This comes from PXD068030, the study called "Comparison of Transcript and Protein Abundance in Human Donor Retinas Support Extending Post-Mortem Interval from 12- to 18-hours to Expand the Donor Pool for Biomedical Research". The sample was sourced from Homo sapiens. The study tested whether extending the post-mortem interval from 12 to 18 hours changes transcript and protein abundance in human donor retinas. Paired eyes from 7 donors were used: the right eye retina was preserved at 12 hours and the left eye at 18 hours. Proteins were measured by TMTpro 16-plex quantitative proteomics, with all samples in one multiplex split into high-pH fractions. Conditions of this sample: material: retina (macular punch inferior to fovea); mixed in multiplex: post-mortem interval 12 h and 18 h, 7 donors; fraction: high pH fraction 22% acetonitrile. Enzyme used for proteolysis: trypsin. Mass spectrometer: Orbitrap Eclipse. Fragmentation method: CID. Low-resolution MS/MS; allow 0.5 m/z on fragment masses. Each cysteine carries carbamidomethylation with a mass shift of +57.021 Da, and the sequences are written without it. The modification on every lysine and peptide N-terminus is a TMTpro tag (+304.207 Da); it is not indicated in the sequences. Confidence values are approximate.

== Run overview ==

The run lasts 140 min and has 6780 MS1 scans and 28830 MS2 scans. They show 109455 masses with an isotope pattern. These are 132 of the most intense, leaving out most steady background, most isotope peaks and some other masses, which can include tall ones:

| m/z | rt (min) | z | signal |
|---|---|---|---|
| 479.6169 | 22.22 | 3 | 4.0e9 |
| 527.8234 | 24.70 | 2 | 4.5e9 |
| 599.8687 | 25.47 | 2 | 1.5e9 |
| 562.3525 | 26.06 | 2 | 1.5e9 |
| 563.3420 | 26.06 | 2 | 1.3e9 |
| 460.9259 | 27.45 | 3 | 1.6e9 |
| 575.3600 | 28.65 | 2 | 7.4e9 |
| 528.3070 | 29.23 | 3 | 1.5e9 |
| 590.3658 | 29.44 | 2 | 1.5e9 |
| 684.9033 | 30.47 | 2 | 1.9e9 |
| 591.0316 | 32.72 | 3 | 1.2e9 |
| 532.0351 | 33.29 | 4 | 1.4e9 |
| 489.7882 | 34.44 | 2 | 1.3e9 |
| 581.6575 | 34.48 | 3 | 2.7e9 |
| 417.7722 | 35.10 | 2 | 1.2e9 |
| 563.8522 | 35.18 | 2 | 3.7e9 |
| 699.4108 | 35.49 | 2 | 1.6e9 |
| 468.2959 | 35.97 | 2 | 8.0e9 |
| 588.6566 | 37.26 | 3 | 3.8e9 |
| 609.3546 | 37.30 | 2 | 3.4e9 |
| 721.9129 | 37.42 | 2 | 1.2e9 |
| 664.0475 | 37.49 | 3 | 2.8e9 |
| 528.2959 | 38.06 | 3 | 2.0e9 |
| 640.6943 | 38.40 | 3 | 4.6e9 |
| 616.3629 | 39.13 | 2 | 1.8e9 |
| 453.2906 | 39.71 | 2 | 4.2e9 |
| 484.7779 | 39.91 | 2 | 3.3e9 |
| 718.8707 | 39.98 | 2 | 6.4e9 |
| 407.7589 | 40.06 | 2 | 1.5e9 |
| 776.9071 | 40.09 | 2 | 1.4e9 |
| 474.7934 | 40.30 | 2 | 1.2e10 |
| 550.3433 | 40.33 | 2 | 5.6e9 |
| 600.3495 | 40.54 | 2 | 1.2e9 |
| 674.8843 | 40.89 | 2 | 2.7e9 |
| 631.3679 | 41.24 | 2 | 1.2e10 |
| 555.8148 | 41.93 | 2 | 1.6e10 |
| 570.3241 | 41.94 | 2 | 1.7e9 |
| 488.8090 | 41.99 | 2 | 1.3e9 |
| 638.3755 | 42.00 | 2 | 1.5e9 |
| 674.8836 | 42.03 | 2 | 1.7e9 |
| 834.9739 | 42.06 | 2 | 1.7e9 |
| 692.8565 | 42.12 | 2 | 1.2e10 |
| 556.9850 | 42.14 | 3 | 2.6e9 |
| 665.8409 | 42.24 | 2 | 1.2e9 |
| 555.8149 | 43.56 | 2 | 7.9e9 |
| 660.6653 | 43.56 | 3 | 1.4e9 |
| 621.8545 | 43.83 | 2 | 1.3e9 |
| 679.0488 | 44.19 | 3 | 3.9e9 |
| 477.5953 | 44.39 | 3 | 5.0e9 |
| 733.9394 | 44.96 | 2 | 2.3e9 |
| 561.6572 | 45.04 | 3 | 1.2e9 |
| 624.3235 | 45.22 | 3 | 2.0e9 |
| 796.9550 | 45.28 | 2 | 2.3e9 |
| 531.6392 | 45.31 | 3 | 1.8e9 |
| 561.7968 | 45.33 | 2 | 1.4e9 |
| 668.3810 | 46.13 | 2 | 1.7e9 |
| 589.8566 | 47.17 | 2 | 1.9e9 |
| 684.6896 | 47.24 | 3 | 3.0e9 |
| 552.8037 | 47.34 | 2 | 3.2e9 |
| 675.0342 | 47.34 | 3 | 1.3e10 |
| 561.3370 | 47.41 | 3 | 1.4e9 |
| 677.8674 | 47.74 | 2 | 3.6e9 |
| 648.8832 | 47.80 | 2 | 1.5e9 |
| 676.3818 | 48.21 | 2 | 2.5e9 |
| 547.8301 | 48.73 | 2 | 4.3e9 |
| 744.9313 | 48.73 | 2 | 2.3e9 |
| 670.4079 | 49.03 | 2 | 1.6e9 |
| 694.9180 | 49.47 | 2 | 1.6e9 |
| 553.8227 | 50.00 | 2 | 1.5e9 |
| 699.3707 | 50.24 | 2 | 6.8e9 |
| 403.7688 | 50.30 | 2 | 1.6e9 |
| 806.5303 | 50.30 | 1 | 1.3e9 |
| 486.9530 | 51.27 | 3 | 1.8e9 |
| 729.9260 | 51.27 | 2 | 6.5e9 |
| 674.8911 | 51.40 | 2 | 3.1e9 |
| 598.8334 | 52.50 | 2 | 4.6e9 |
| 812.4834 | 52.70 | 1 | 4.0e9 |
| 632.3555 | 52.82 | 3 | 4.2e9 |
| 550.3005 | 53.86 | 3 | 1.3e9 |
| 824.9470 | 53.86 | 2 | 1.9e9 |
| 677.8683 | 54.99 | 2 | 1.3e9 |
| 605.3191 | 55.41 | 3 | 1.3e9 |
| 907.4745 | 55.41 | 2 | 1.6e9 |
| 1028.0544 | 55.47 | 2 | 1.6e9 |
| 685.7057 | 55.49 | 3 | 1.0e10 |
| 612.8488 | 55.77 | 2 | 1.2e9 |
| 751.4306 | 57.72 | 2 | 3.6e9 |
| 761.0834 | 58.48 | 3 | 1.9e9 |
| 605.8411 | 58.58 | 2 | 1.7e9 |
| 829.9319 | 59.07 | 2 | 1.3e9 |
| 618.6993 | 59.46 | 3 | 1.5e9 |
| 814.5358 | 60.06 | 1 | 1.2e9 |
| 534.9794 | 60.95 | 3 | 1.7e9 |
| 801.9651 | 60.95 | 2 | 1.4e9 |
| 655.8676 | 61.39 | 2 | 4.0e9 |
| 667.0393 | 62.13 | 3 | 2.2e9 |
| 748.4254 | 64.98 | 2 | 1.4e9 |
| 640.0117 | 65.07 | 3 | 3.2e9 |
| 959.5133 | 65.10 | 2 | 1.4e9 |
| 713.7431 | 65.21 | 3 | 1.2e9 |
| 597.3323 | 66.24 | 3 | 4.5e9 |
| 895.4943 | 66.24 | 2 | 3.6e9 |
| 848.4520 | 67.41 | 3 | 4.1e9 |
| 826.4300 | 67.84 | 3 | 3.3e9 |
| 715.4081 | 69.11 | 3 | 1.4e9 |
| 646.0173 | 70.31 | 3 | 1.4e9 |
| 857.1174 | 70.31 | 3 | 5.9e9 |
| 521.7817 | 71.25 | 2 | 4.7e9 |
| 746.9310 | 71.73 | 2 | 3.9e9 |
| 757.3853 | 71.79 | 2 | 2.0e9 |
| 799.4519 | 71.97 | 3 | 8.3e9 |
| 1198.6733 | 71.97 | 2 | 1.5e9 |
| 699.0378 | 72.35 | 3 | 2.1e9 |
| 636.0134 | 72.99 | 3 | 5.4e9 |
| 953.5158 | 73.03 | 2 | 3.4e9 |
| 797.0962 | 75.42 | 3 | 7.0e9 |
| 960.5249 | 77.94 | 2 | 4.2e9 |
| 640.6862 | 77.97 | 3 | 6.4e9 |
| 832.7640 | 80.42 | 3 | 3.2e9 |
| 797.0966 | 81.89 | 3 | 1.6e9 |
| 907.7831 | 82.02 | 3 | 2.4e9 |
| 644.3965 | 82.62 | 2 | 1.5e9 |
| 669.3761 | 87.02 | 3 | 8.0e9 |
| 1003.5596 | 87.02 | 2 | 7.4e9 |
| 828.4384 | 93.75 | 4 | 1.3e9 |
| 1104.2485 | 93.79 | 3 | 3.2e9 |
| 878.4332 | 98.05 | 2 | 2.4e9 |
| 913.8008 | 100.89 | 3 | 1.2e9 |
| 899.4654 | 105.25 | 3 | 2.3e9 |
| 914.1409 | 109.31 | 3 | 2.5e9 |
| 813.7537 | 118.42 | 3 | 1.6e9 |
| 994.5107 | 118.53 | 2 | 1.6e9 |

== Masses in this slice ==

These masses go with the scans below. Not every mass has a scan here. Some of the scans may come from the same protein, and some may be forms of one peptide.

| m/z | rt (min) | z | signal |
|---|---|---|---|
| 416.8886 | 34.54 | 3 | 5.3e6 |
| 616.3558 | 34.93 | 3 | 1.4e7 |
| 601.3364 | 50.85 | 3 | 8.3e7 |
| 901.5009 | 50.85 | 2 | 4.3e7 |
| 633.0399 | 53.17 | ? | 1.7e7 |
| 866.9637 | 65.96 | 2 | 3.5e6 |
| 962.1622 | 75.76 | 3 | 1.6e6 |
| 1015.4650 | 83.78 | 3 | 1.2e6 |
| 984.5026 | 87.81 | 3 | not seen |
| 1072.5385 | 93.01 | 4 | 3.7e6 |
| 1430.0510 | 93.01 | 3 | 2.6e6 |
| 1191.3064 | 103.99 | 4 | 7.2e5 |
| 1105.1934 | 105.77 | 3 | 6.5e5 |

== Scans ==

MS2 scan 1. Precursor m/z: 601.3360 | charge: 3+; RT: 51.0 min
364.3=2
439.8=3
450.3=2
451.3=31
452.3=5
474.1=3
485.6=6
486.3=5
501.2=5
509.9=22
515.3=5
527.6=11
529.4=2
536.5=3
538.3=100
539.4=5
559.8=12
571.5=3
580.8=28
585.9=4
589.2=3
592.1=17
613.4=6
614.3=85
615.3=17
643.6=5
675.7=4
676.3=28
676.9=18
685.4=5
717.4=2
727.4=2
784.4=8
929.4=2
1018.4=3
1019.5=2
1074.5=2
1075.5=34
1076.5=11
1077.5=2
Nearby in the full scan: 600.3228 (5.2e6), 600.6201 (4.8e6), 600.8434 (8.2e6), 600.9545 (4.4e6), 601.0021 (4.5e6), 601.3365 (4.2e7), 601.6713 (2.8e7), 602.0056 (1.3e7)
Ions assigned:
  451.3 y1 +K
  614.3 y2 +Y
  727.4 y3 +I
  364.3 y3²⁺
  784.4 y4 +G
  717.4 b4
  1018.4 b7 +DDA
  509.9 b7²⁺
  1075.5 b8 +G
  538.3 b8²⁺
  676.3 b10²⁺ +IY
  929.4 b6-H2O
  452.3 y1 iso1
  615.3 y2 iso1
  1019.5 b7 iso1
  1076.5 b8 iso1
Match: NANIDDAGIYK (prob. 99%)
Protein: Neural cell adhesion molecule 1 (NCAM1, P13591)

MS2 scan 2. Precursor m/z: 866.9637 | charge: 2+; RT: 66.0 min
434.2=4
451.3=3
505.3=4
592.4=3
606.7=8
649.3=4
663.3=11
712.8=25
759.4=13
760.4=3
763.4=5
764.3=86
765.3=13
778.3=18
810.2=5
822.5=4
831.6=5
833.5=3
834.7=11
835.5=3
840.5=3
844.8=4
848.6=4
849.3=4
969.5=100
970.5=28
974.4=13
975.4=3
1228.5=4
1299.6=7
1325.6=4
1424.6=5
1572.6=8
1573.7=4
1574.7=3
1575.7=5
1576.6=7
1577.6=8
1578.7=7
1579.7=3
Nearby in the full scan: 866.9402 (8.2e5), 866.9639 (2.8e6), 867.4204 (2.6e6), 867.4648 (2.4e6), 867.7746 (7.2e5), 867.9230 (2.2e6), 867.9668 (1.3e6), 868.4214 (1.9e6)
Ions assigned:
  759.4 y6
  969.5 y8 +PI
  1228.5 y11 +SGD
  1299.6 y12 +A
  434.2 b1 +E
  505.3 b2 +A
  592.4 b3 +S
  649.3 b4 +G
  764.3 b5 +D
  974.4 b7 +PI
  760.4 y6 iso1
  765.3 b5 iso1
  970.5 y8 iso1
  975.4 b7 iso1
Match: EASGDPIPSITWR (prob. 99%)
Protein: Neural cell adhesion molecule 1 (NCAM1, P13591)

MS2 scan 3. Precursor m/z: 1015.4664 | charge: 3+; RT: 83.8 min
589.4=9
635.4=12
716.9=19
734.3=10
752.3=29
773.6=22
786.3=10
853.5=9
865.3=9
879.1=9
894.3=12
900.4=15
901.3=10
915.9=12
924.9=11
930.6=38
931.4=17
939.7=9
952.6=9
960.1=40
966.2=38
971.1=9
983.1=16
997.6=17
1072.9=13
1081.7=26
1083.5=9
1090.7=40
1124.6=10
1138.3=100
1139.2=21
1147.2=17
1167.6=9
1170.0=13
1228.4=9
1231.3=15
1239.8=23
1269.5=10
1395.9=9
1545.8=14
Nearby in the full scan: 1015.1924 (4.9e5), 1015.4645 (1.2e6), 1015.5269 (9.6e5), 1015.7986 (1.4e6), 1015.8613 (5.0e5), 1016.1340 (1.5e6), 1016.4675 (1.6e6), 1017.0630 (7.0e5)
Ions assigned:
  752.3 y7
  865.3 y8 +I
  966.2 y9 +T
  1167.6 y11 +SN
  1083.5 b7
  1269.5 b9 +GE
  1545.8 b11 +YI
  773.6 b11²⁺
  853.5 b12²⁺ +C
  939.7 b14²⁺ +TA
  983.1 b15²⁺ +S
  1090.7 b17²⁺ +NT
  1147.2 b18²⁺ +I
  1239.8 b20²⁺ +GQ
  734.3 y7-H2O
  930.6 b14-H2O²⁺
  1081.7 b17-H2O²⁺
  1138.3 b18-H2O²⁺
  1395.9 b23-H2O²⁺
Match: SIQYTDAGEYICTASNTIGQDSQSM (prob. 90%)
Protein: Neural cell adhesion molecule 1 (NCAM1, P13591)

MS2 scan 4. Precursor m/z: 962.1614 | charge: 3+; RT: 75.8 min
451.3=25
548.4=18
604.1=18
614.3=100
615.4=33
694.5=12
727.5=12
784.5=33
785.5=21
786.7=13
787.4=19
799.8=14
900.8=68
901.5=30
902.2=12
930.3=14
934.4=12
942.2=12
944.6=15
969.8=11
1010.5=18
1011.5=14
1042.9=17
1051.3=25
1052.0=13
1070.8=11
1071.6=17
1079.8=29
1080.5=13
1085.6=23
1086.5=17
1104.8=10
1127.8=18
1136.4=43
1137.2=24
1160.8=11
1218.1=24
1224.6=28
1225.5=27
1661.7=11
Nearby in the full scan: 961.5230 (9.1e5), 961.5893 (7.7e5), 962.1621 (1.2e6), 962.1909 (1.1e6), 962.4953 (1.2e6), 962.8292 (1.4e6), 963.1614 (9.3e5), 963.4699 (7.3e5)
Compared with scan 1, this peptide measures about 1082.48 Da heavier. Shared peaks include that scan's y1, y2, y3 and y4. Shifted by that mass, divided by the ion's charge: scan 1's b7²⁺ to 1051.3 (b17²⁺ here).
Ions assigned:
  451.3 y1 +K
  614.3 y2 +Y
  727.5 y3 +I
  784.5 y4 +G
  1085.6 y7 +DDA
  1010.5 b7
  1224.6 b9 +TI
  694.5 b10²⁺ +Y
  900.8 b14²⁺
  1051.3 b17²⁺ +DDA
  1136.4 b19²⁺ +GI
  1070.8 b18-H2O²⁺
  1079.8 b18²⁺ or y17-H2O²⁺
  615.4 y2 iso1
  785.5 y4 iso1
  1011.5 b7 iso1
  1086.5 y7 iso1
  1225.5 b9 iso1
Match: DDSSSTLTIYNANIDDAGIYK (prob. 90%)
Protein: Neural cell adhesion molecule 1 (NCAM1, P13591)

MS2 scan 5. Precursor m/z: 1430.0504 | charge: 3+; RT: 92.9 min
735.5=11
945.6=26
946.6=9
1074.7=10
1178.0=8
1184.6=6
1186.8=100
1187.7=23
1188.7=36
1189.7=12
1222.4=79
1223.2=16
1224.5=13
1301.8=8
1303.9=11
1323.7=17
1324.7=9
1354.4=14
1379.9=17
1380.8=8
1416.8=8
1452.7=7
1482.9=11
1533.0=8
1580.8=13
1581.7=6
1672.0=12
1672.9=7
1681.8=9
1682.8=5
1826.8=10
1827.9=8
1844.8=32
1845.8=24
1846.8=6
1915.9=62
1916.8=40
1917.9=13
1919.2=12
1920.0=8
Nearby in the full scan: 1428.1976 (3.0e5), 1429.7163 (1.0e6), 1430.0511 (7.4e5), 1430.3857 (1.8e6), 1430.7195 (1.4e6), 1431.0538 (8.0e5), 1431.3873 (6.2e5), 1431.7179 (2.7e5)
Ions assigned:
  735.5 y4
  945.6 y6 +PI
  1074.7 y7 +E
  1188.7 y8 +N
  1301.8 y9 +I
  1416.8 y10 +D
  1186.8 y19²⁺
  1222.4 y20²⁺ +A
  1303.9 y21²⁺ +Y
  1354.4 y22²⁺ +T
  1482.9 y24²⁺ +EQ
  1224.5 b8
  1323.7 b9 +V
  1452.7 b10 +E
  1580.8 b11 +Q
  1681.8 b12 +T
  1844.8 b13 +Y
  1915.9 b14 +A
  1379.9 b22²⁺
  1672.0 b27²⁺
  1919.2 b32²⁺
  1826.8 b13-H2O
  946.6 y6 iso1
  1189.7 y8 iso1
  1324.7 b9 iso1
  1581.7 b11 iso1
  1682.8 b12 iso1
  1845.8 b13 iso1
  1916.8 b14 iso1
Match: AECTEESIVEQTYAPAECVSQAIDINEPIGNLK isolated at M+1 (prob. 90%)
Protein: GA-binding protein alpha chain (GABPA, Q06546)

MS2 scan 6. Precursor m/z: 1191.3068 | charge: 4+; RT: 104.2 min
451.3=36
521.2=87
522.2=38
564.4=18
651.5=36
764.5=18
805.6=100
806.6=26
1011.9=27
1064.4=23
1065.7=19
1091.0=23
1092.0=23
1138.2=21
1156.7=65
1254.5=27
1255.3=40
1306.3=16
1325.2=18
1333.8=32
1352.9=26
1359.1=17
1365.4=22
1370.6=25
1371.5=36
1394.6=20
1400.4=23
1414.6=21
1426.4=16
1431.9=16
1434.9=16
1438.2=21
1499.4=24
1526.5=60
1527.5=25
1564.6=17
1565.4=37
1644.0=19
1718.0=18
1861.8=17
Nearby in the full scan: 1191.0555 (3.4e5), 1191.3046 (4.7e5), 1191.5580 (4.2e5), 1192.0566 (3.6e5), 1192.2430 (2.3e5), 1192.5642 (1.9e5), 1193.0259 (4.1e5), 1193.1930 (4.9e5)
Ions assigned:
  451.3 y1 +K
  564.4 y2 +L
  651.5 y3 +S
  764.5 y4 +L
  805.6 b13²⁺
  1434.9 b23²⁺
  1499.4 b24²⁺ +E
  1564.6 b25²⁺ +M
  1644.0 b27²⁺ +GT
  1861.8 b31²⁺
  1011.9 b16²⁺ or y16²⁺
Match: SGSGSIDDDRDSLPEWCLEDAEEEMGTFDSSGAFLSLK isolated at M+1 (prob. 90%)
Protein: GRB10-interacting GYF protein 2 (GIGYF2, Q6Y7W6)

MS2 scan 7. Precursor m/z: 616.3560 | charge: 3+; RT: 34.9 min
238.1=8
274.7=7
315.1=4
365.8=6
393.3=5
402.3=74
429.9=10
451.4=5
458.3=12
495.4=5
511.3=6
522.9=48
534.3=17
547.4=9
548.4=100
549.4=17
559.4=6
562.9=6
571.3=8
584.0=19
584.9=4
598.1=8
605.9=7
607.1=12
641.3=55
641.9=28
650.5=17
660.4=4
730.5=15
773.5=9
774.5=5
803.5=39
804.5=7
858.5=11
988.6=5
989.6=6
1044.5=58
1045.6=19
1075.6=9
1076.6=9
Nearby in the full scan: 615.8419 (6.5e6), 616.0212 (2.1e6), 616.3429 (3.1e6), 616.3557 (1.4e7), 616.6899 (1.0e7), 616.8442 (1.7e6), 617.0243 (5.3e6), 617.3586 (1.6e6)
Ions assigned:
  451.4 y1 +K
  548.4 y2 +P
  274.7 y2²⁺
  803.5 y5 +PSA
  402.3 y5²⁺
  989.6 y7 +GE
  495.4 y7²⁺
  559.4 y8²⁺ +Q
  534.3 b2 +TQ
  730.5 b4 +PV
  858.5 b5 +Q
  429.9 b5²⁺
  1044.5 b7 +GE
  522.9 b7²⁺
  571.3 b8²⁺ +P
  650.5 b10²⁺ +SA
  605.9 b9-H2O²⁺
  641.3 b10-H2O²⁺
  549.4 y2 iso1
  804.5 y5 iso1
  1045.6 b7 iso1
Match: TQPVQGEPSAPK (prob. 99%)
Protein: Neural cell adhesion molecule 1 (NCAM1, P13591)

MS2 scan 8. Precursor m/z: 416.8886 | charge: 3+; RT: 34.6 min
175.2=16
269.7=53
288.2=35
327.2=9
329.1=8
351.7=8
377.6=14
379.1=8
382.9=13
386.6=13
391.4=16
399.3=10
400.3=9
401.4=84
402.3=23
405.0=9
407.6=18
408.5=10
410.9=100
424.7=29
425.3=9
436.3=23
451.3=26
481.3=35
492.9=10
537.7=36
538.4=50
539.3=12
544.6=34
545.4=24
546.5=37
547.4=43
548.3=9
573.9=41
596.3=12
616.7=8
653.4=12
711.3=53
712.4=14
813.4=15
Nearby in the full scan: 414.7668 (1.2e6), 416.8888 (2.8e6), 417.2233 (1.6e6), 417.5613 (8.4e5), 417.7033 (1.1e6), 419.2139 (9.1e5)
Ions assigned:
  175.2 y1 +R
  288.2 y2 +I
  401.4 y3 +L
  538.4 y4 +H
  269.7 y4²⁺
  653.4 y5 +D
  327.2 y5²⁺
  813.4 y6 +C
  407.6 y6²⁺
  436.3 b1 +M
  596.3 b2 +C
  711.3 b3 +D
  424.7 b4²⁺ +H
  481.3 b5²⁺ +L
  537.7 b6²⁺ +I
  410.9 p-H2O³⁺
  402.3 y3 iso1
  539.3 y4 iso1
  712.4 b3 iso1
Match: MCDHLIR (prob. 99%)
Protein: Lipopolysaccharide-responsive and beige-like anchor protein (LRBA, P50851)

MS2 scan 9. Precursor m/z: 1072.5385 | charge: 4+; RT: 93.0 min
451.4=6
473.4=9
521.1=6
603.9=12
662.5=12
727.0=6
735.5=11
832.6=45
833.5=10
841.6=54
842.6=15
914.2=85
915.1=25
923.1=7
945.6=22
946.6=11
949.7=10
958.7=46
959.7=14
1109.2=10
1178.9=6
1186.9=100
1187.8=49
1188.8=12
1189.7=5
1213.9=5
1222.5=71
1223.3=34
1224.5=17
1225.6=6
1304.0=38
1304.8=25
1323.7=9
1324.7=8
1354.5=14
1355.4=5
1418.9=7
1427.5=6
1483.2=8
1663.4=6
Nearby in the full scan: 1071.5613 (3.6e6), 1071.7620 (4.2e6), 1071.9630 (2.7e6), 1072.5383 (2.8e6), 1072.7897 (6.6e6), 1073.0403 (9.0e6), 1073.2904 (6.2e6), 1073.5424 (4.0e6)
Ions assigned:
  451.4 y1 +K
  735.5 y4 +GNL
  945.6 y6 +PI
  473.4 y6²⁺
  1222.5 y20²⁺
  1304.0 y21²⁺ +Y
  1354.5 y22²⁺ +T
  1483.2 y24²⁺ +EQ
  1323.7 b9
  662.5 b9²⁺
  727.0 b10²⁺ +E
  841.6 b12²⁺ +QT
  923.1 b13²⁺ +Y
  1186.9 y19²⁺ or b18²⁺
  946.6 y6 iso1
  1324.7 b9 iso1
Match: AECTEESIVEQTYAPAECVSQAIDINEPIGNLK (prob. 90%)
Protein: GA-binding protein alpha chain (GABPA, Q06546)

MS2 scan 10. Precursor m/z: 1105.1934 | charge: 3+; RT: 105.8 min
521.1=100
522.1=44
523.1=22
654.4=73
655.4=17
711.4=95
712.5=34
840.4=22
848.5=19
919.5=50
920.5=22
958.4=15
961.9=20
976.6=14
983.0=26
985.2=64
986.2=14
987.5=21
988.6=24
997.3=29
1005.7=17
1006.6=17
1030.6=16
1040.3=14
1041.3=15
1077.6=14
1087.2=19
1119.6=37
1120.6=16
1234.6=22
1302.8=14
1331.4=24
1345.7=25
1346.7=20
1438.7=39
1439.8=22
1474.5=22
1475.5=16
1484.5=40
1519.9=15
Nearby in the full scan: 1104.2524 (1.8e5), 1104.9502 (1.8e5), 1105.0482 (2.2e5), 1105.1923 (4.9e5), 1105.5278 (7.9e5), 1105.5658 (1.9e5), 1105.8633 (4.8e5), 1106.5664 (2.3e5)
Ions assigned:
  654.4 y6
  711.4 y7 +G
  840.4 y8 +E
  987.5 y9 +F
  1345.7 y12 +NED
  1040.3 y18²⁺
  848.5 b4
  919.5 b5 +A
  1119.6 b7 +SI
  1234.6 b8 +N[Deamidated]
  1438.7 b10 +GF
  985.2 b14²⁺
  1484.5 b23²⁺
  1519.9 b24²⁺ +A
  988.6 b6-H2O
  655.4 y6 iso1
  712.5 y7 iso1
  920.5 b5 iso1
  1120.6 b7 iso1
  1346.7 y12 iso1
  1439.8 b10 iso1
Match: ELDWASIN[Deamidated]GFCEQLNEDFEGPPLATR (prob. 85%)
Protein: ADP-ribosylation factor-binding protein GGA1 (GGA1, Q9UJY5)

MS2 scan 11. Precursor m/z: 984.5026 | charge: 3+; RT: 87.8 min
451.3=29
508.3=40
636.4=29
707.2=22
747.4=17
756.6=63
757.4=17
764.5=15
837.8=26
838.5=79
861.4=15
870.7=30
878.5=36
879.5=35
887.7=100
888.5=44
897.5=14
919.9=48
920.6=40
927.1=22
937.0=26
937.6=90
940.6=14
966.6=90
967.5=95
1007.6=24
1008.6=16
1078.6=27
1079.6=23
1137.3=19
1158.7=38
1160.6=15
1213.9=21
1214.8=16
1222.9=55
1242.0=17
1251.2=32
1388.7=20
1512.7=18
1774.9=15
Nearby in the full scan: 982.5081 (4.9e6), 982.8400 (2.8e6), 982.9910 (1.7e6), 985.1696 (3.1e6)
Ions assigned:
  451.3 y1 +K
  508.3 y2 +G
  636.4 y3 +Q
  764.5 y4 +Q
  878.5 y5 +N
  1007.6 y6 +E
  1078.6 y7 +A
  1512.7 b10
  756.6 b10²⁺
  838.5 b11²⁺ +Y
  1774.9 b12 +V
  887.7 b12²⁺
  937.6 b13²⁺ +V
  1158.7 b17²⁺
  1222.9 b18²⁺ +Q
  1251.2 b19²⁺ +G
  747.4 y4-NH3
  1160.6 y8-NH3
  1242.0 b19-H2O²⁺
  1008.6 y6 iso1
  1079.6 y7 iso1
Match: SLDWN[Deamidated]AEYEVYVVAENQQGK (prob. 60%)
Protein: Neural cell adhesion molecule 1 (NCAM1, P13591), if the peptide is right

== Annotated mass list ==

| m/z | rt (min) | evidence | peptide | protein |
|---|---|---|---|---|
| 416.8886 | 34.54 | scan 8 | MCDHLIR | LRBA |
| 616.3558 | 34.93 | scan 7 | TQPVQGEPSAPK | NCAM1 |
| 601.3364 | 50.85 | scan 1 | NANIDDAGIYK | NCAM1 |
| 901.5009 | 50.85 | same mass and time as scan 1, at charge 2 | NANIDDAGIYK | NCAM1 |
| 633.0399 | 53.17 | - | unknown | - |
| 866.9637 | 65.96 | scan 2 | EASGDPIPSITWR | NCAM1 |
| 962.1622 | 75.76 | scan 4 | DDSSSTLTIYNANIDDAGIYK | NCAM1 |
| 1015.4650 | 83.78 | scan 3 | SIQYTDAGEYICTASNTIGQDSQSM | NCAM1 |
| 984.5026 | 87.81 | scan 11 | SLDWN[Deamidated]AEYEVYVVAENQQGK (uncertain) | NCAM1, if the peptide is right |
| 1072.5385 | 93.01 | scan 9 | AECTEESIVEQTYAPAECVSQAIDINEPIGNLK | GABPA |
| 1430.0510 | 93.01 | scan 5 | AECTEESIVEQTYAPAECVSQAIDINEPIGNLK isolated at M+1 | GABPA |
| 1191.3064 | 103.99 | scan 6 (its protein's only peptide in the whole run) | SGSGSIDDDRDSLPEWCLEDAEEEMGTFDSSGAFLSLK isolated at M+1 | GIGYF2 (rests on one peptide) |
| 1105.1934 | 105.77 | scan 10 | ELDWASIN[Deamidated]GFCEQLNEDFEGPPLATR | GGA1 |

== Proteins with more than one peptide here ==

- Scans 1, 2, 3, 4 and 7: 5 peptides of Neural cell adhesion molecule 1 (NCAM1, P13591). These scans cover residues 75-95, 330-342, 384-408 and 605-616 of its 858 residues. Scan 11 may belong here too.